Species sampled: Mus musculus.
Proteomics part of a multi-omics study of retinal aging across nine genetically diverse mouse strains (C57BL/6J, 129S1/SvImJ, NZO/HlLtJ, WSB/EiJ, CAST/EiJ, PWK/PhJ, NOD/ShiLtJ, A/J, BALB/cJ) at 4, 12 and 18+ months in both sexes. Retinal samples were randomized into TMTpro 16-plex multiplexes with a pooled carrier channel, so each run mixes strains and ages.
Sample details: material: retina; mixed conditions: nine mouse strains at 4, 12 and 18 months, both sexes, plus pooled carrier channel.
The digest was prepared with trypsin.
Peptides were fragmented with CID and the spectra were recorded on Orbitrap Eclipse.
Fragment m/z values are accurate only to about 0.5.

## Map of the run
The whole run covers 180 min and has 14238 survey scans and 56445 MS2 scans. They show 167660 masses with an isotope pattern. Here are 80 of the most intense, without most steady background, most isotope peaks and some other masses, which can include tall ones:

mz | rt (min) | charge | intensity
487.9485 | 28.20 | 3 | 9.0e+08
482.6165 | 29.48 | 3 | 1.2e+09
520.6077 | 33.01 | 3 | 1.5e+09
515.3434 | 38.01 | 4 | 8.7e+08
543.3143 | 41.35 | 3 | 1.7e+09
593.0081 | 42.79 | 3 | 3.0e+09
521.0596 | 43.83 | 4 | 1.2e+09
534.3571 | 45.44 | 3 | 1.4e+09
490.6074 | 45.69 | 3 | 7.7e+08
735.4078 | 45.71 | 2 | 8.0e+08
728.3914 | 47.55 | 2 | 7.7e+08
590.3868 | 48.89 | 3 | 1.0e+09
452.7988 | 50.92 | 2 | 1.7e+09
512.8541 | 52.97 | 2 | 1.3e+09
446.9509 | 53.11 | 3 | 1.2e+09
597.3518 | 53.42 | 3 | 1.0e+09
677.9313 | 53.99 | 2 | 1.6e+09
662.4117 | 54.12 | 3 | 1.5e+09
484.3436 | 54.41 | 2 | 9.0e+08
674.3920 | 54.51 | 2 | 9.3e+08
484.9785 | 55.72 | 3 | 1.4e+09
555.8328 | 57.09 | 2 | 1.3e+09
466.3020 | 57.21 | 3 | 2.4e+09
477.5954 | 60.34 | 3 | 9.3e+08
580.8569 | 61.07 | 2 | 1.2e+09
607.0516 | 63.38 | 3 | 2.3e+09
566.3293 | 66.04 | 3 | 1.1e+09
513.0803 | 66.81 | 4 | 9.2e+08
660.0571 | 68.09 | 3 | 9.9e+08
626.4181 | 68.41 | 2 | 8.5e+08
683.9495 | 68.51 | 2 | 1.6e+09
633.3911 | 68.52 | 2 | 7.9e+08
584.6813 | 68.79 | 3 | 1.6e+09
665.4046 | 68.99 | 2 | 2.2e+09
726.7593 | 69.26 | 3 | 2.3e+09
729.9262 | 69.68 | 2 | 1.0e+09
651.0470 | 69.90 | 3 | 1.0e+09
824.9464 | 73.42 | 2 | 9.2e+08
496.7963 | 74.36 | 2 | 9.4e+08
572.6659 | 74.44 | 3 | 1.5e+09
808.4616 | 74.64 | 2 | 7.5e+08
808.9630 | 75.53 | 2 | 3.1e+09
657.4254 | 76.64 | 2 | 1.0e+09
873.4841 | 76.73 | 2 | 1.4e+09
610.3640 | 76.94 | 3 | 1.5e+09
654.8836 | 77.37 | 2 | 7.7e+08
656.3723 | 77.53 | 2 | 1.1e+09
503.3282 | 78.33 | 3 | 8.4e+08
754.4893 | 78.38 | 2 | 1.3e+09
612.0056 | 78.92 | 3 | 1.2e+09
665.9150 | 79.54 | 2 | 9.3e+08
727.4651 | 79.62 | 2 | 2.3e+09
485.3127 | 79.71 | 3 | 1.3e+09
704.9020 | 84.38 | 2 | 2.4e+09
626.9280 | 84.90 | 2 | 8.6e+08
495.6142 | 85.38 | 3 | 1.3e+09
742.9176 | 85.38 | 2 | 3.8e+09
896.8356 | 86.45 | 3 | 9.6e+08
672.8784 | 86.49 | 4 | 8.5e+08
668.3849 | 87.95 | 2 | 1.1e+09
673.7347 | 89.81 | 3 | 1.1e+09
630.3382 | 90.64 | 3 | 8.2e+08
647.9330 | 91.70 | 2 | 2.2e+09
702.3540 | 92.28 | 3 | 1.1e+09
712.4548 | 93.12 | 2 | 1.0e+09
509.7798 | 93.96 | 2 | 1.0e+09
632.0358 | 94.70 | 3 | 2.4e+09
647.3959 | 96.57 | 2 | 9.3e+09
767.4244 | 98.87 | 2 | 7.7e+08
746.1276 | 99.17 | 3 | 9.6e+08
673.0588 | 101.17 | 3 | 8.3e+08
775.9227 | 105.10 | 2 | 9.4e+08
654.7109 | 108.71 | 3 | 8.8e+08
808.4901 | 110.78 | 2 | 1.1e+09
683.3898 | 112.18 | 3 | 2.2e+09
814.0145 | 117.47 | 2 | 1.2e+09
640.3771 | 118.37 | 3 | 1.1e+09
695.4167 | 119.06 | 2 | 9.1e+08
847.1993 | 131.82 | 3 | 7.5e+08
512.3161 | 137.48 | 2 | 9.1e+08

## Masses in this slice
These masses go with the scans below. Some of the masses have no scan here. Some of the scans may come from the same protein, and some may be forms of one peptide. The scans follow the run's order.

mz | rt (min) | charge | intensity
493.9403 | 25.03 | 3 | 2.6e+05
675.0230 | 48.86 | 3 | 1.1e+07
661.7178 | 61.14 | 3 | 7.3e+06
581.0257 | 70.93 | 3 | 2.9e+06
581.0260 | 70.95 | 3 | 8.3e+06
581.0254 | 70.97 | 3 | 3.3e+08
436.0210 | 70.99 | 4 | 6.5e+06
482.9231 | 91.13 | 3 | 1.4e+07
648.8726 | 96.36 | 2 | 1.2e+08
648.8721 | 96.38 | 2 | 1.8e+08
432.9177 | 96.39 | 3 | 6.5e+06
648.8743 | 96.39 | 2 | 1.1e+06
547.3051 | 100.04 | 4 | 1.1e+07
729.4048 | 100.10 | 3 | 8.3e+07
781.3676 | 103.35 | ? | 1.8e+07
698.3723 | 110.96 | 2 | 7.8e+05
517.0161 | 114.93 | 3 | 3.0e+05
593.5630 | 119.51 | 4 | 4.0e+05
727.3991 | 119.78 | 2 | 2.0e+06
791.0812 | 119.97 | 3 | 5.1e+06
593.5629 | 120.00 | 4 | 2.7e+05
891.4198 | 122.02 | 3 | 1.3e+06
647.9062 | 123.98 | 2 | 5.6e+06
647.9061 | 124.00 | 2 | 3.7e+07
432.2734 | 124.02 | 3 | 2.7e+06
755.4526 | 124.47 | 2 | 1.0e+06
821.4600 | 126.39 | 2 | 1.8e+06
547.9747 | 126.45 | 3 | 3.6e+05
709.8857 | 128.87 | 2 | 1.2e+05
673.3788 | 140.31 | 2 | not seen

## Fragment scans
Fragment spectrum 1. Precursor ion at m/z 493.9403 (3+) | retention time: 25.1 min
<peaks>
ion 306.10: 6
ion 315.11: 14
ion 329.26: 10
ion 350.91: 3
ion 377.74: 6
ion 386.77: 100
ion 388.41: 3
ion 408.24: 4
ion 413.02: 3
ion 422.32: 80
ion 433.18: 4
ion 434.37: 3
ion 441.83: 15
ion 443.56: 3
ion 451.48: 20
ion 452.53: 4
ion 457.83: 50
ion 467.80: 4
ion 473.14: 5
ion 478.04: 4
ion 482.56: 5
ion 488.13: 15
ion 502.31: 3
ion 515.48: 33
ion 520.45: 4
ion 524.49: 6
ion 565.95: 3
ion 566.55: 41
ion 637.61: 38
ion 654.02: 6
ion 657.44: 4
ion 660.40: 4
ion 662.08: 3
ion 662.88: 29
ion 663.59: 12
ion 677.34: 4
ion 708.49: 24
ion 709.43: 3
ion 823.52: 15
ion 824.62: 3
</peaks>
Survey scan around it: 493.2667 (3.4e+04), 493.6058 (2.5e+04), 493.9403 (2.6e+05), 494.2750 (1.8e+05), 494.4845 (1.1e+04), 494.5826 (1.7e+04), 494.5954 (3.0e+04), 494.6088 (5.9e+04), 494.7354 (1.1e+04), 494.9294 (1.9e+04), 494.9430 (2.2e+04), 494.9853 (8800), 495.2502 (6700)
Peptide: (+304.21)-QSHDAADK(+304.21)
Certainty: confident, 99%
Matched peaks: y6-H2O+++ = 315.11, b3++ = 329.26, b4++ = 386.77, b5++ = 422.32, y1 = 451.48, y1 isotope = 452.53, b6++ = 457.83, precursor-H2O+++ = 488.13, b7++ = 515.48, b2 = 520.45, y7++ = 524.49, y2 = 566.55, y3 = 637.61, b3 = 657.44, y4 = 708.49, y4 isotope = 709.43, y5 = 823.52, y5 isotope = 824.62

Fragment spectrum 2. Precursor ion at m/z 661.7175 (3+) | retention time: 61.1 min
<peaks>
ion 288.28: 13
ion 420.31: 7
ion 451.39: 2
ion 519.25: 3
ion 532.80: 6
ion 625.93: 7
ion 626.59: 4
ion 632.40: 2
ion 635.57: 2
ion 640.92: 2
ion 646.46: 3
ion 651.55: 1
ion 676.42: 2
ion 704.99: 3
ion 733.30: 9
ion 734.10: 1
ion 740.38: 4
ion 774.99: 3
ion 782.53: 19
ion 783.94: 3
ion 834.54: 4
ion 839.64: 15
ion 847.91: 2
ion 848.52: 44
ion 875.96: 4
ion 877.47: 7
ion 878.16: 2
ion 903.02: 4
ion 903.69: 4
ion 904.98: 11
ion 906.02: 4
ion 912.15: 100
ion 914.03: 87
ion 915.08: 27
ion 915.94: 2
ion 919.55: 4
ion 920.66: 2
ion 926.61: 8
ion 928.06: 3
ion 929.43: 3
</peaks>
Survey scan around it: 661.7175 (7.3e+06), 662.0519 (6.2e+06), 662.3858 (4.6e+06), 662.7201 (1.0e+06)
Peptide: (+304.21)-DVLK(+304.21)GESAASEIR
Certainty: confident, 99%
Matched peaks: y2 = 288.28, b1 = 420.31, b2 = 519.25, b6++ = 625.93, b3 = 632.40, y6 = 646.46, b8++ = 704.99, y7 or y11++ = 733.30, y12++ = 782.53, b10++ = 783.94, b11-H2O++ = 839.64, b11++ = 848.52, b12++ = 904.98, y9 = 919.55, y9 isotope = 920.66

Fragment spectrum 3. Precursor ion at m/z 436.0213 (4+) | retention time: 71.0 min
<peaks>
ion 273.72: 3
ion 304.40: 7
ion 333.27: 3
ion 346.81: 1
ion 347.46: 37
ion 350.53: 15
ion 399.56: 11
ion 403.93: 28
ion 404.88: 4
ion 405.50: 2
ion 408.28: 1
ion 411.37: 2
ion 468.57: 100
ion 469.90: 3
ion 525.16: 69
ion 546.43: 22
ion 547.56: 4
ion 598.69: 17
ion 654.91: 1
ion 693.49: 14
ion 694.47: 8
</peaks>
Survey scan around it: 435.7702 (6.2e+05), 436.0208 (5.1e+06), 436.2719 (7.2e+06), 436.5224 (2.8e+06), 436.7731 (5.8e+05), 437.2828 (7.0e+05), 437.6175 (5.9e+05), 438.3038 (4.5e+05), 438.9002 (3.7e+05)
Peptide: (+304.21)-QIFLGGVDK(+304.21)R
Certainty: confident, 99%
Matched peaks: b2++ = 273.72, y2++ = 304.40, b3++ = 347.46, y7+++ = 350.53, y8+++ = 399.56, b4++ = 403.93, y6++ = 468.57, y7++ = 525.16, b2 = 546.43, b2 isotope = 547.56, y8++ = 598.69, b3 = 693.49, b3 isotope = 694.47

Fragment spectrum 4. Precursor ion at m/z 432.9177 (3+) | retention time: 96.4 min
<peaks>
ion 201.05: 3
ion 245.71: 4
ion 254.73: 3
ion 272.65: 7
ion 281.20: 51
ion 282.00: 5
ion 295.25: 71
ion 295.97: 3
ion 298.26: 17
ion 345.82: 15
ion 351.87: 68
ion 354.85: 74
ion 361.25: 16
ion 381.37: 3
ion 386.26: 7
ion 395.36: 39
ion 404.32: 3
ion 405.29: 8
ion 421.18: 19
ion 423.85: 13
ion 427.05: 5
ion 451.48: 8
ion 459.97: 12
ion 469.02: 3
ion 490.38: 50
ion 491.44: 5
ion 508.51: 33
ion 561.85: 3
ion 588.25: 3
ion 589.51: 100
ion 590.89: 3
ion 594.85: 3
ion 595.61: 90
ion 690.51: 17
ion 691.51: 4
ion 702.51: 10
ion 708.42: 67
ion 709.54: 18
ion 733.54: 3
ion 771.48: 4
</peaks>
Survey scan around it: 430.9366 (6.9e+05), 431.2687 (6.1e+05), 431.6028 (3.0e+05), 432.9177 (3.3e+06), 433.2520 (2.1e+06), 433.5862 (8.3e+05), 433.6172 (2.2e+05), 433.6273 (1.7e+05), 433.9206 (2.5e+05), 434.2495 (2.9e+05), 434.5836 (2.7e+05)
Peptide: (+304.21)-QGVLSFWR
Certainty: confident, 99%
Matched peaks: y3++ = 254.73, y4++ = 298.26, y5-H2O++ = 345.82, b4++ = 351.87, y5++ = 354.85, y2 = 361.25, b5-H2O++ = 386.26, b5++ = 395.36, y6++ = 404.32, a1 = 405.29, y7-H2O++ = 423.85, b6-H2O++ = 459.97, b6++ = 469.02, b2 = 490.38, b2 isotope = 491.44, y3 = 508.51, b7++ = 561.85, b3 = 589.51, y5-H2O = 690.51, y5-H2O isotope = 691.51, b4 = 702.51, y5 = 708.42, y5 isotope = 709.54

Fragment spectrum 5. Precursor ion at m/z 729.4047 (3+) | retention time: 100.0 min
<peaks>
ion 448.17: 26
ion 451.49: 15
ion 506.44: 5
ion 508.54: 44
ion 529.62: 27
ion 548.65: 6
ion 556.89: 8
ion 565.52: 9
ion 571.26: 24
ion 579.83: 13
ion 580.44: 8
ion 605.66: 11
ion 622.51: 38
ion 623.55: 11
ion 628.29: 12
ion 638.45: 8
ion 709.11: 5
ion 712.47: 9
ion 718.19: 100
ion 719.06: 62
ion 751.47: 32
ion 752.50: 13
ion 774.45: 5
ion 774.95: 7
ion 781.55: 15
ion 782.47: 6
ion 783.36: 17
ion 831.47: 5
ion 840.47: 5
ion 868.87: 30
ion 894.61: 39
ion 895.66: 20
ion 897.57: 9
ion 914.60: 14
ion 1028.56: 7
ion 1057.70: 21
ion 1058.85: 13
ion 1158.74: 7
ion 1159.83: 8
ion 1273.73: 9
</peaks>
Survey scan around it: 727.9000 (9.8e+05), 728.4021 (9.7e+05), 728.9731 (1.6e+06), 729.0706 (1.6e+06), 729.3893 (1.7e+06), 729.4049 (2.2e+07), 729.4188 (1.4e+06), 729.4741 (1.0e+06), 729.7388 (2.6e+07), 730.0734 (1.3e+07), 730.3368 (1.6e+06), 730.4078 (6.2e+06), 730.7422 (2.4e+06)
Peptide: (+304.21)-YVTLIYTNYENGK(+304.21)
Certainty: confident, 99%
Matched peaks: y1 = 451.49, y2 = 508.54, b6++ = 529.62, y7++ = 565.52, b7++ = 579.83, y3 = 622.51, y3 isotope = 623.55, b9++ = 718.19, y4 = 751.47, y4 isotope = 752.50, b4 = 781.55, b4 isotope = 782.47, b10++ = 783.36, b12++ = 868.87, b5 = 894.61, b5 isotope = 895.66, y5-NH3 = 897.57, y5 = 914.60, y6 = 1028.56, b6 = 1057.70, b6 isotope = 1058.85, b7 = 1158.74

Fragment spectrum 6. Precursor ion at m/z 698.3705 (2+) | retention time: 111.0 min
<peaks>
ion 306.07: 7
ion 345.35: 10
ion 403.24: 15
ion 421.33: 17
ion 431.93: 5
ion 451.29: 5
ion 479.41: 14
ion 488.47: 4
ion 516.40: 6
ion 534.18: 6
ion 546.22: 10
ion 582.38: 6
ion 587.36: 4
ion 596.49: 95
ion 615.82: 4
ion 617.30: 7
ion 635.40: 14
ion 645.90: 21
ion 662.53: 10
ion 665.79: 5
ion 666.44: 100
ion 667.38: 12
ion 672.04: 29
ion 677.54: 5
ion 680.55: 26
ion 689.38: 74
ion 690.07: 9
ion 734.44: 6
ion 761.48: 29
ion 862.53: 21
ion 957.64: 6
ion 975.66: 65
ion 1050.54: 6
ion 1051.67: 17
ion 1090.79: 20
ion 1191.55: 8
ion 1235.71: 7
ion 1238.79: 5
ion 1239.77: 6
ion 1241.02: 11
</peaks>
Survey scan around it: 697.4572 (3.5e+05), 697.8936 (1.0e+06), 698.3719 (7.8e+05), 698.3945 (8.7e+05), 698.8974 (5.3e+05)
Peptide: (+304.21)-EEVVTIDTW
Certainty: confident, 99%
Matched peaks: y2 = 306.07, y3-H2O = 403.24, y3 = 421.33, y4-H2O = 516.40, y4 = 534.18, y5-H2O = 617.30, y5 = 635.40, b3 = 662.53, precursor-H2O++ = 689.38, y6 = 734.44, b4 = 761.48, b5 = 862.53, b6-H2O = 957.64, b6 = 975.66, b7 = 1090.79, b8 = 1191.55

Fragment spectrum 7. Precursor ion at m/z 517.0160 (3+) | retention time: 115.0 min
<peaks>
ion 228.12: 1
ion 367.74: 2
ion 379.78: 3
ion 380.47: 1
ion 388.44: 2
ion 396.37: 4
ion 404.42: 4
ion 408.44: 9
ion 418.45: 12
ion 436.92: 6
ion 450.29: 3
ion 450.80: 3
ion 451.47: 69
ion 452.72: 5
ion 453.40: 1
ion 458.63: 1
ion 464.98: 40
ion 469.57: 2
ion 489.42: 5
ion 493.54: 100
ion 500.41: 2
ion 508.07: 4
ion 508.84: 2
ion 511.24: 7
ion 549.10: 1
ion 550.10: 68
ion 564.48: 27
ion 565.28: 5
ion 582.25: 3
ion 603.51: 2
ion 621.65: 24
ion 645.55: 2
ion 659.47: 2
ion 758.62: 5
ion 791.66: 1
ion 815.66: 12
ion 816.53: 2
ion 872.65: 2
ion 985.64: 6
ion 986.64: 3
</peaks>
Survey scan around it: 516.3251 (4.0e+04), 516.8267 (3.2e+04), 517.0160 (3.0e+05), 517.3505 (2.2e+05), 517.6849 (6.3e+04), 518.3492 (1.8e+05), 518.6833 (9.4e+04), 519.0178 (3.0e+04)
Peptide: (+304.21)-LGLGLGLGLK(+304.21)
Certainty: confident, 99%
Matched peaks: b5++ = 379.78, y5++ = 396.37, b6++ = 408.44, b1 = 418.45, y1 = 451.47, b7++ = 464.98, b8++ = 493.54, precursor-H2O+++ = 511.24, b9++ = 550.10, y2 = 564.48, y3-H2O = 603.51, y3 = 621.65, b4 = 645.55, b5 = 758.62, y5 = 791.66, b6 = 815.66, b6 isotope = 816.53, b8 = 985.64, b8 isotope = 986.64

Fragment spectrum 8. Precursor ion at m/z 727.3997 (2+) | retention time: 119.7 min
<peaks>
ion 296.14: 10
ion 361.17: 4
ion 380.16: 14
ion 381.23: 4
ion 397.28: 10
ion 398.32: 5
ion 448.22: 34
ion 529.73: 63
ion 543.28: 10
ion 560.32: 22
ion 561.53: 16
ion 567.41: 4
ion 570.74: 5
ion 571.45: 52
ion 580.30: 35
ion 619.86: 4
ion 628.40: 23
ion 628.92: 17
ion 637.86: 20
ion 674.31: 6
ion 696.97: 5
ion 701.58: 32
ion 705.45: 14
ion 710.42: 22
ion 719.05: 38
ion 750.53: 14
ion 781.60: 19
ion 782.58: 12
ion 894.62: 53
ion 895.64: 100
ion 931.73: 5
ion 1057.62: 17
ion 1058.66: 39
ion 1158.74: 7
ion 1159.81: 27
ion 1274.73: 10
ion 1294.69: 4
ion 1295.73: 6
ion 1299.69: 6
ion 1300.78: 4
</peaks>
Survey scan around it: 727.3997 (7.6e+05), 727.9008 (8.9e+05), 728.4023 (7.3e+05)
Relative to scan 5, the neutral mass is about 732.41 Da lighter. Shared peaks include scan 5's b4, b5, b6 and b7. Shifted by that mass: scan 5's y6 to 296.14 (y2 here).
Peptide: (+304.21)-YVTLIYTNY
Certainty: confident, 99%
Matched peaks: y2 = 296.14, y3-NH3 = 380.16, y3-NH3 isotope = 381.23, y3 = 397.28, y4-NH3 = 543.28, y4 = 560.32, b2 = 567.41, b4 = 781.60, b4 isotope = 782.58, b5 = 894.62, b6 = 1057.62, b7 = 1158.74

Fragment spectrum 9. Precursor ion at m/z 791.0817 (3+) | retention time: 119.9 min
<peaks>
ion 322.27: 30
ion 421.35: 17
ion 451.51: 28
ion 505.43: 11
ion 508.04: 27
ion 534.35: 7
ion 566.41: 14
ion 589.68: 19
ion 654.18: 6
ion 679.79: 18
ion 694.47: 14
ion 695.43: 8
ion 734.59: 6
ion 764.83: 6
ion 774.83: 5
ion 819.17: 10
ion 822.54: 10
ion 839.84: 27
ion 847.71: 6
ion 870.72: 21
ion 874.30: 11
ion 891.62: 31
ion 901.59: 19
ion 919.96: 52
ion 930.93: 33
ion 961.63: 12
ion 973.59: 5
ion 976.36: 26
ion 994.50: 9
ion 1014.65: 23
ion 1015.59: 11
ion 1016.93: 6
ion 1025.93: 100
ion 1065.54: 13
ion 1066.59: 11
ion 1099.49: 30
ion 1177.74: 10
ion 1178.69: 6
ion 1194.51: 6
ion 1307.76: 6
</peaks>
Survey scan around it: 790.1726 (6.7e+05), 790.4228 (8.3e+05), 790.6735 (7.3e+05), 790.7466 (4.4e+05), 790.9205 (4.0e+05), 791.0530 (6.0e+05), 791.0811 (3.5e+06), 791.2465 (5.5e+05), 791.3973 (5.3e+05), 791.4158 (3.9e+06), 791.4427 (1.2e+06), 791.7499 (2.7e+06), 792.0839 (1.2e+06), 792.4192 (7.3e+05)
Peptide: (+304.21)-SLPADILYEDQQC(+57.02)LVFR
Certainty: confident, 99%
Matched peaks: y2 = 322.27, y3 = 421.35, b6++ = 451.51, b2 = 505.43, b7++ = 508.04, y4 = 534.35, b8++ = 589.68, b9++ = 654.18, y10++ = 679.79, y5 = 694.47, y5 isotope = 695.43, y6 = 822.54, b12++ = 839.84, b6 = 901.59, b14++ = 976.36, b7 = 1014.65, b7 isotope = 1015.59, b15++ = 1025.93, y8 = 1065.54, y8 isotope = 1066.59, b16++ = 1099.49, b8 = 1177.74, b8 isotope = 1178.69, y9 = 1194.51

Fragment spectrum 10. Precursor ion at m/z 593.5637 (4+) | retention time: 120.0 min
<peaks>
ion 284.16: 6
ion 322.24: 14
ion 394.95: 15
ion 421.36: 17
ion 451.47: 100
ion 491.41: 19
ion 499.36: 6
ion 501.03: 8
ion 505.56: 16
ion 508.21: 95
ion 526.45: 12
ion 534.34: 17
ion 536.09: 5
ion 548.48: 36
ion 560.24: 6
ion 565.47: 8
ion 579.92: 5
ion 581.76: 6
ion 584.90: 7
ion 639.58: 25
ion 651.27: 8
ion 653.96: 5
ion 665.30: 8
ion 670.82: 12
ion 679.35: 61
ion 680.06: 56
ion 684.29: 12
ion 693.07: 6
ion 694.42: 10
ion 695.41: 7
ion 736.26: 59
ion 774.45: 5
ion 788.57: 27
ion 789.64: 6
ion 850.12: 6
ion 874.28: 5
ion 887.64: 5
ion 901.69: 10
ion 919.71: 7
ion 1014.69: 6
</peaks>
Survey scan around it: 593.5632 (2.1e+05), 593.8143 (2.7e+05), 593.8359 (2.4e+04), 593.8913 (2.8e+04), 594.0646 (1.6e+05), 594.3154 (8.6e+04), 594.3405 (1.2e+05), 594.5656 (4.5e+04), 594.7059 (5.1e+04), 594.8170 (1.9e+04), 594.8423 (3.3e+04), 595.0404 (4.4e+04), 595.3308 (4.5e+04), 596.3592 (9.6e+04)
Same neutral mass as scan 9, in a different charge state and at about the same time. Shared peaks include scan 9's b6++, b7, b9++, y2, y3, y4, y5 and y10++.
Peptide: (+304.21)-SLPADILYEDQQC(+57.02)LVFR
Certainty: confident, 99%
Matched peaks: y2 = 322.24, b5++ = 394.95, y3 = 421.36, b6++ = 451.47, b2 = 505.56, y4 = 534.34, b9++ = 653.96, y10++ = 679.35, y5 = 694.42, y11++ = 736.26, b5 = 788.57, b5 isotope = 789.64, y13++ = 850.12, b6 = 901.69, b13++ = 919.71, b7 = 1014.69

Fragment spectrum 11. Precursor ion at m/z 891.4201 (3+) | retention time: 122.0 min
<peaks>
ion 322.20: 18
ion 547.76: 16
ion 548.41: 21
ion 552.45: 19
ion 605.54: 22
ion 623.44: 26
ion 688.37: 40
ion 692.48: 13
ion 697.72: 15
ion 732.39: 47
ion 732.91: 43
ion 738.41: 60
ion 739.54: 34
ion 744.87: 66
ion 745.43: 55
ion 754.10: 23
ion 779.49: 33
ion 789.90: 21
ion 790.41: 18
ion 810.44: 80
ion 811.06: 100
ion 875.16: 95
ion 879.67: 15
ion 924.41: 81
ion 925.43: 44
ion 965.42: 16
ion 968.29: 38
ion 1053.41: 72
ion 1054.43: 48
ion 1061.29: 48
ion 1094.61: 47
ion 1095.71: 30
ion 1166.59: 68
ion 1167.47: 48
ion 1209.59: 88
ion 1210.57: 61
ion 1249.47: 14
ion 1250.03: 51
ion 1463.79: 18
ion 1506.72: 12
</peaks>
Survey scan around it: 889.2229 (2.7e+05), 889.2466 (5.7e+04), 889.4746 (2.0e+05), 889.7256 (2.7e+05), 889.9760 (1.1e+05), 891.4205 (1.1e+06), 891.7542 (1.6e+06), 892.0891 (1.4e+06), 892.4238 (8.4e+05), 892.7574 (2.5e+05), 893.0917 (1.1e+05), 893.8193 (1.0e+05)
Peptide: (+304.21)-TAAGSSWEDPSLLEWDADDFR
Certainty: confident, 99%
Matched peaks: y2 = 322.20, b8++ = 547.76, b3 = 548.41, y4 = 552.45, b4 or b9++ = 605.54, y5 = 623.44, b11-H2O++ = 688.37, b5 = 692.48, b11++ = 697.72, y12++ = 732.39, y6 = 738.41, y6 isotope = 739.54, b12-H2O++ = 744.87, b12++ = 754.10, b6 = 779.49, y13++ = 789.90, b13++ = 810.44, b14++ = 875.16, y7 = 924.41, y7 isotope = 925.43, b7 = 965.42, b15++ = 968.29, y8 = 1053.41, y8 isotope = 1054.43, b17++ = 1061.29, b8 = 1094.61, b8 isotope = 1095.71, y9 = 1166.59, y9 isotope = 1167.47, b9 = 1209.59, b9 isotope = 1210.57, b20++ = 1250.03, y12 = 1463.79, b12 = 1506.72

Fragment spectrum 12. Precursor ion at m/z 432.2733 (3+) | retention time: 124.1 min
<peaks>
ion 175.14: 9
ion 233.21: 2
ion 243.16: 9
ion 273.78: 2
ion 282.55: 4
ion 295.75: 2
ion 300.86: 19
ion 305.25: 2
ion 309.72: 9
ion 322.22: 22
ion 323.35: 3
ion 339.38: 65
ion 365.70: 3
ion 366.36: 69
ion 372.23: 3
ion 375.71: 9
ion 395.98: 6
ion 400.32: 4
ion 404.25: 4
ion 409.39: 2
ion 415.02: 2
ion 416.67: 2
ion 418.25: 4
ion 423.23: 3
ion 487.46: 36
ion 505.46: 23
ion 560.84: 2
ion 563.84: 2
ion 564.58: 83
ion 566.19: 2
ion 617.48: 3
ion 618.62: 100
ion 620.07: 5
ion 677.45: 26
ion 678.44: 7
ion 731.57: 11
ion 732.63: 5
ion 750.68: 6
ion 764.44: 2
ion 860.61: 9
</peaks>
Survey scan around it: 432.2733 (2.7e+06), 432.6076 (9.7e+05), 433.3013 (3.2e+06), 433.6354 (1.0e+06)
Peptide: (+304.21)-VTILELFR
Certainty: confident, 99%
Matched peaks: y1 = 175.14, b3++ = 309.72, y2 = 322.22, y5++ = 339.38, b4++ = 366.36, y6++ = 395.98, b1 = 404.25, y3-NH3 = 418.25, b6++ = 487.46, b2 = 505.46, b3 = 618.62, y5 = 677.45, y5 isotope = 678.44, b4 = 731.57, b4 isotope = 732.63, b5 = 860.61

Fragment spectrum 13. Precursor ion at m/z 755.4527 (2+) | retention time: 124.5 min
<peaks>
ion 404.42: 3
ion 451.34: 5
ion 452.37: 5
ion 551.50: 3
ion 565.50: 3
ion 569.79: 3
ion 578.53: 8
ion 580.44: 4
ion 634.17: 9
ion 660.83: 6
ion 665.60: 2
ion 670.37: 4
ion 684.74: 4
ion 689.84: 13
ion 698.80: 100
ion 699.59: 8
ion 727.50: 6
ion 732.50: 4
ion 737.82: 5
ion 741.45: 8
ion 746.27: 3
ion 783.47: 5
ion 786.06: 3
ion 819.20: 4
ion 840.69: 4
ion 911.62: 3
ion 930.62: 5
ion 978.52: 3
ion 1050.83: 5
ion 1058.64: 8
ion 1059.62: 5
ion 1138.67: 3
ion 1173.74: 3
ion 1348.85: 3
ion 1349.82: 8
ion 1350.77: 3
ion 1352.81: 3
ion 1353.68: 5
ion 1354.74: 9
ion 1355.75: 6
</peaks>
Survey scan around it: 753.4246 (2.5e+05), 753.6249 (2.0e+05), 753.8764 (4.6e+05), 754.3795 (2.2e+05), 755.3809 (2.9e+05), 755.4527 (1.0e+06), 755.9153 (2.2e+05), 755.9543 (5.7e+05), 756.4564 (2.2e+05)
Peptide: (+304.21)-FFALFEK(+304.21)
Certainty: probable, 90%
Matched peaks: y1 = 451.34, b1 = 452.37, y2 = 580.44, b3 = 670.37, y3 = 727.50, b4 = 783.47, y4 = 840.69, y5 = 911.62, b5 = 930.62, y6 = 1058.64, b6 = 1059.62

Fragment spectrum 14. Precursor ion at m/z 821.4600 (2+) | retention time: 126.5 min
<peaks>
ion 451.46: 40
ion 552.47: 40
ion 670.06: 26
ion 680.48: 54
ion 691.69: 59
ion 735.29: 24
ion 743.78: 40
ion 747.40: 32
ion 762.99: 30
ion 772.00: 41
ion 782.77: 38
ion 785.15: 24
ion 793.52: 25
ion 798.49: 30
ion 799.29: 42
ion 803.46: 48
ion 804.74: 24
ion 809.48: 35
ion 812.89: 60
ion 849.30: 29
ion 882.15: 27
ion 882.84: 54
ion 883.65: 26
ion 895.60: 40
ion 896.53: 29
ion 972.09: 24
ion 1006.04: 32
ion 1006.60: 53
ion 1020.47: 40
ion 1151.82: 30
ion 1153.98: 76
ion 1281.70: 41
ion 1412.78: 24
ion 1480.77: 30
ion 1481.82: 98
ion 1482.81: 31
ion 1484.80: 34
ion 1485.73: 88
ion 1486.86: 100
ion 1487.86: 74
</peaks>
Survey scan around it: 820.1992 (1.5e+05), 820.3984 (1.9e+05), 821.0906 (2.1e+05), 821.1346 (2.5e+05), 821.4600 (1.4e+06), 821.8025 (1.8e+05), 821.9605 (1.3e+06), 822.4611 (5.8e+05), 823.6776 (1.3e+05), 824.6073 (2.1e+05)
Peptide: (+304.21)-NSYLLC(+57.02)LLWR
Certainty: probable, 90%
Matched peaks: y5 = 747.40, precursor-H2O++ = 812.89, b5 = 895.60, b7-NH3 = 1151.82, b8 = 1281.70

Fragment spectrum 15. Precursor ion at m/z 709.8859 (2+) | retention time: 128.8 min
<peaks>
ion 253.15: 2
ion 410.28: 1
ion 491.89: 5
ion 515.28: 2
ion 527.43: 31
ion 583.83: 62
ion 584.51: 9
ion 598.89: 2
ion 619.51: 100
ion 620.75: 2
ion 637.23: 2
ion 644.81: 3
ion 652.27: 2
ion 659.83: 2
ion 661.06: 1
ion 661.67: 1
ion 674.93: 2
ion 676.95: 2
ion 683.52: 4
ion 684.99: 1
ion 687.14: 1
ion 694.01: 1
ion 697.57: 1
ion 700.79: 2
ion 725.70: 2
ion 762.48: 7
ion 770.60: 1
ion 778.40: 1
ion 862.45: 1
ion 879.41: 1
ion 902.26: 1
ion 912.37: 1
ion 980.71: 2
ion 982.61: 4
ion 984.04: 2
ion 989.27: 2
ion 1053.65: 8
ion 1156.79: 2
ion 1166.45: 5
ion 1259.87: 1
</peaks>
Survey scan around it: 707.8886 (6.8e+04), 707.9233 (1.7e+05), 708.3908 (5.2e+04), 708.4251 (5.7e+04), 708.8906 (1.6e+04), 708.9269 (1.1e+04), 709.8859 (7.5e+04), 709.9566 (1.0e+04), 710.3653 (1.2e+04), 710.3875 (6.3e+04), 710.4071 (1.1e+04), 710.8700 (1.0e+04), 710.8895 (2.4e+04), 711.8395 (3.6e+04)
Peptide: (+304.21)-ASWIGYAIAY
Certainty: probable, 90%
Matched peaks: y2 = 253.15, precursor-H2O++ = 700.79, b4 = 762.48, b6 = 982.61, b7 = 1053.65, b8 = 1166.45

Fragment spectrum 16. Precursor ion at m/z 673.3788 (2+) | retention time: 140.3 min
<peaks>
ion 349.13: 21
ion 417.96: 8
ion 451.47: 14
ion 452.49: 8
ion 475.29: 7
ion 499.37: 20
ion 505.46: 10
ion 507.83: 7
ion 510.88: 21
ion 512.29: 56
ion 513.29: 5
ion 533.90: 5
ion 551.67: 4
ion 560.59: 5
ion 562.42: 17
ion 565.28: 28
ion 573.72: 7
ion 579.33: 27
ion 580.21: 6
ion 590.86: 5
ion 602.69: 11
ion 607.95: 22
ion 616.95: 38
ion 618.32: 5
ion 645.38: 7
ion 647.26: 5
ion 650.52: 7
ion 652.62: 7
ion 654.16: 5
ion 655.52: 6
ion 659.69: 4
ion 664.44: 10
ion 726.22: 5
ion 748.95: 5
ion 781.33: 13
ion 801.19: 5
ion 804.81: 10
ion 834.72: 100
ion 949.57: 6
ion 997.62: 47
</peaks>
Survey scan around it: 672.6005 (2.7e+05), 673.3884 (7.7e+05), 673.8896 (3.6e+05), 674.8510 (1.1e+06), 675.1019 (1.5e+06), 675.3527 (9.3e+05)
Peptide: (+304.21)-FIIGVYC(+57.02)GL
Certainty: confident, 98%
Matched peaks: y3 = 349.13, y4 = 512.29, y4 isotope = 513.29, b2 = 565.28, a3 = 650.52, precursor-H2O++ = 664.44, y7 = 781.33, b5 = 834.72, b6 = 997.62

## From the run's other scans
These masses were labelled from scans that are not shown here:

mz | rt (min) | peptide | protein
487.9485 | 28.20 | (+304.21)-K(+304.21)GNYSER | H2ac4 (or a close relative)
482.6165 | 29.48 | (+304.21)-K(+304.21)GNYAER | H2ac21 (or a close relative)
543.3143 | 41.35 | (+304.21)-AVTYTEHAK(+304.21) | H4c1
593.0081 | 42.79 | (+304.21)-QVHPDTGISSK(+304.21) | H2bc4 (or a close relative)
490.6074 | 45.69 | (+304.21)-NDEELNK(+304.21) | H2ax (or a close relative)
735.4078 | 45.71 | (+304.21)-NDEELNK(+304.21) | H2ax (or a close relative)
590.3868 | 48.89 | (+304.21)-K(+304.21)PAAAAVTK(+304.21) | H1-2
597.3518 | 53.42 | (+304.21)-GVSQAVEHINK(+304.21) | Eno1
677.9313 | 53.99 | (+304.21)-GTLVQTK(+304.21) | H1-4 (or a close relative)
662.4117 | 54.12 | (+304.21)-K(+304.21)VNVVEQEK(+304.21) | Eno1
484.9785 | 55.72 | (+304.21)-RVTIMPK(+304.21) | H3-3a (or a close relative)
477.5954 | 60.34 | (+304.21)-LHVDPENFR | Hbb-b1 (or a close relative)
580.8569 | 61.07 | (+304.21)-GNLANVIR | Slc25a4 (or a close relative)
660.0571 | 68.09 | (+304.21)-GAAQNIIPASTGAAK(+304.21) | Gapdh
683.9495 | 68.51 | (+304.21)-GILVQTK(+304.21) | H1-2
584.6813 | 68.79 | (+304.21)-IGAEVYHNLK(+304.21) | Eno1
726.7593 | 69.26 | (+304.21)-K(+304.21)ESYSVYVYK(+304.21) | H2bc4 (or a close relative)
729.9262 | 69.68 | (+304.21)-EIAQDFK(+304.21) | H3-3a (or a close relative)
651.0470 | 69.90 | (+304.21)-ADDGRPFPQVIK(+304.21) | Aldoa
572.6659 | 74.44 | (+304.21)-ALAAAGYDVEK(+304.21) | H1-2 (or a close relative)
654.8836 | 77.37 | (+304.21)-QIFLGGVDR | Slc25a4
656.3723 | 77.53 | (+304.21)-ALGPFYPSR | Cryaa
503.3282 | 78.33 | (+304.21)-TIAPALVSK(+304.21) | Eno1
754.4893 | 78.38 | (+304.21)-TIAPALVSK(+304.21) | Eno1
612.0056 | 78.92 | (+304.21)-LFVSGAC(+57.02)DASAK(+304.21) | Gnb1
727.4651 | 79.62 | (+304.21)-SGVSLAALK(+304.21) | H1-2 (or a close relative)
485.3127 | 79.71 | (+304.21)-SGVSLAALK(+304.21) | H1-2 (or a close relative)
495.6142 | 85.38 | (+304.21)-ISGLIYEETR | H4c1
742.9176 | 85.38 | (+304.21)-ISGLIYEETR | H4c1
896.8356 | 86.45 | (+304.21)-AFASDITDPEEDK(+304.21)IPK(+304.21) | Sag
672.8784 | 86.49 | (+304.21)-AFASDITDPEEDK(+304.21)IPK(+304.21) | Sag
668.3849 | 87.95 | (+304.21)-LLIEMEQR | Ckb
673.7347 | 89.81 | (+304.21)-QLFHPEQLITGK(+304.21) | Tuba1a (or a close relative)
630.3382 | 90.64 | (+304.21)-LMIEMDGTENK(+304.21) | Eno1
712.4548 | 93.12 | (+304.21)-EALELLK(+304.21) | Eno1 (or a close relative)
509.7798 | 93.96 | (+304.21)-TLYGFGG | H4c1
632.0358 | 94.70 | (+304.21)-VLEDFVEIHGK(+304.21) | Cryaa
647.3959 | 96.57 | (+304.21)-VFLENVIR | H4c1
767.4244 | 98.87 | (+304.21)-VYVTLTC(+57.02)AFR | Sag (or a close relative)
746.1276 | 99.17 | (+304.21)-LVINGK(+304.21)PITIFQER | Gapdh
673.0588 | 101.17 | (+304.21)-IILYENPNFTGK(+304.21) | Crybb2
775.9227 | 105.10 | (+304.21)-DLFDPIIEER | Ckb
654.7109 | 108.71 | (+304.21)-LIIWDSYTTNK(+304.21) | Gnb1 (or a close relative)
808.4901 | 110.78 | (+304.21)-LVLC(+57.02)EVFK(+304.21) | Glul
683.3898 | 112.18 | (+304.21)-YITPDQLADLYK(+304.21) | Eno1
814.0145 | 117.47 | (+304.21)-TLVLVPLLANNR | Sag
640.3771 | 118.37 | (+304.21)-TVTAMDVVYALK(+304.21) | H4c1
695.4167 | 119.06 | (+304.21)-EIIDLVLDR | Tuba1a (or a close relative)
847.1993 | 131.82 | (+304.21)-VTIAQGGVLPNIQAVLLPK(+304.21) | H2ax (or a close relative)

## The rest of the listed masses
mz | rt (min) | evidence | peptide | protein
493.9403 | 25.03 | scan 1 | (+304.21)-QSHDAADK(+304.21) | Hnrnpa0
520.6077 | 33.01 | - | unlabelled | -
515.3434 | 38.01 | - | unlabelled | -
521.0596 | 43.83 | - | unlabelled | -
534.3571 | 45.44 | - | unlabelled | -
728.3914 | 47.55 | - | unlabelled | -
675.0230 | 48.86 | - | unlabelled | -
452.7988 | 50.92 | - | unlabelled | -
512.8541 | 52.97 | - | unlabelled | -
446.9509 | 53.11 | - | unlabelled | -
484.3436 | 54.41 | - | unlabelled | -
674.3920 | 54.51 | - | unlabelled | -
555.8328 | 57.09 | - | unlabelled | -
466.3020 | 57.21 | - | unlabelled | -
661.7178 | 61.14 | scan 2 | (+304.21)-DVLK(+304.21)GESAASEIR | Rdh12
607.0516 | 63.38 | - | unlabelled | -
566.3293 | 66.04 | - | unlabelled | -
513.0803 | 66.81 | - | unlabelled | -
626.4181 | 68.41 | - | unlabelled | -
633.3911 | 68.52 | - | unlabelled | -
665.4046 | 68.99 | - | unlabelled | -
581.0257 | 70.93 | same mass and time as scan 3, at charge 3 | (+304.21)-QIFLGGVDK(+304.21)R | Slc25a5
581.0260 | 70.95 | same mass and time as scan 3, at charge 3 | (+304.21)-QIFLGGVDK(+304.21)R | Slc25a5
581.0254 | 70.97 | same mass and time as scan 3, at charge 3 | (+304.21)-QIFLGGVDK(+304.21)R | Slc25a5
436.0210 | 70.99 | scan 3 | (+304.21)-QIFLGGVDK(+304.21)R | Slc25a5
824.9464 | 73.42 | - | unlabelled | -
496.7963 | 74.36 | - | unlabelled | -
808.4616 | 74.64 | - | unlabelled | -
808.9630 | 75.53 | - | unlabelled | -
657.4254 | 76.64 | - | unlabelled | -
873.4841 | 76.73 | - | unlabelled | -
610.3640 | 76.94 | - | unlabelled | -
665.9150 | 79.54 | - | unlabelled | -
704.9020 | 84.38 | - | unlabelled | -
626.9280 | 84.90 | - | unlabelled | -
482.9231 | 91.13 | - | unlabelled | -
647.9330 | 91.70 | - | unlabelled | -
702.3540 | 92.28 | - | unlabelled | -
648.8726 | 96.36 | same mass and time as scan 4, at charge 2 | (+304.21)-QGVLSFWR | Slc25a5
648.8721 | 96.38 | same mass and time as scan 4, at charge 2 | (+304.21)-QGVLSFWR | Slc25a5
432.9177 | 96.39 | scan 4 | (+304.21)-QGVLSFWR | Slc25a5
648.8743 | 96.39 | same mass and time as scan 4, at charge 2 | (+304.21)-QGVLSFWR | Slc25a5
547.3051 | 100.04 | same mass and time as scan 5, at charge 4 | (+304.21)-YVTLIYTNYENGK(+304.21) | Gstp1
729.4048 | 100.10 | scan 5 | (+304.21)-YVTLIYTNYENGK(+304.21) | Gstp1
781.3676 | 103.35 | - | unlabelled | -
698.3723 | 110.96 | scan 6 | (+304.21)-EEVVTIDTW | Gstp1 (or a close relative)
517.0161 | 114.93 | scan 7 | (+304.21)-LGLGLGLGLK(+304.21) | Rbm42
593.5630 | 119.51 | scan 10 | (+304.21)-SLPADILYEDQQC(+57.02)LVFR | Hint2
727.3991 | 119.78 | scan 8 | (+304.21)-YVTLIYTNY | Gstp1
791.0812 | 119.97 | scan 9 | (+304.21)-SLPADILYEDQQC(+57.02)LVFR | Hint2
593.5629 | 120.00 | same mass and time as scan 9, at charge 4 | (+304.21)-SLPADILYEDQQC(+57.02)LVFR | Hint2
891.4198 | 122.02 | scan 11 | (+304.21)-TAAGSSWEDPSLLEWDADDFR | Rbm42
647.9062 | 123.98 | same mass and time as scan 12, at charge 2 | (+304.21)-VTILELFR | Slc2a1
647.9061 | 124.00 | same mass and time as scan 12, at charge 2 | (+304.21)-VTILELFR | Slc2a1
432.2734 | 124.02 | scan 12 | (+304.21)-VTILELFR | Slc2a1
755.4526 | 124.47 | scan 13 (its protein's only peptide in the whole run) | (+304.21)-FFALFEK(+304.21) | Ppip5k1 (rests on one peptide)
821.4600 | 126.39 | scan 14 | (+304.21)-NSYLLC(+57.02)LLWR | Rdh12
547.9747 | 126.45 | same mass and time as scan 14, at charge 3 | (+304.21)-NSYLLC(+57.02)LLWR | Rdh12
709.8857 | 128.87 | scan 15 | (+304.21)-ASWIGYAIAY | Naa15 (or a close relative)
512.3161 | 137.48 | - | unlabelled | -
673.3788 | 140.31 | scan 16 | (+304.21)-FIIGVYC(+57.02)GL | Slc2a1

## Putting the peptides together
- Scans 2 and 14: 2 peptides of Retinol dehydrogenase 12 (Rdh12, Q8BYK4). These scans cover residues 72-84 and 240-249 of its 316 residues.
- Scans 3 and 4: 2 peptides of ADP/ATP translocase 2 (Slc25a5, P51881). These scans cover residues 65-72 and 97-106 of its 298 residues.
- Scans 5, 6 and 8: 3 peptides of Glutathione S-transferase P 1 (Gstp1, P19157). These scans cover residues 31-39 and 104-116 of its 210 residues. 1 of the peptides could also come from a close relative.
- Scans 7 and 11: 2 peptides of RNA-binding protein 42 (Rbm42, Q91V81). These scans cover residues 235-244 and 360-380 of its 478 residues.
- Scans 12 and 16: 2 peptides of Solute carrier family 2, facilitated glucose transporter member 1 (Slc2a1, P17809). These scans cover residues 127-135 and 257-264 of its 492 residues.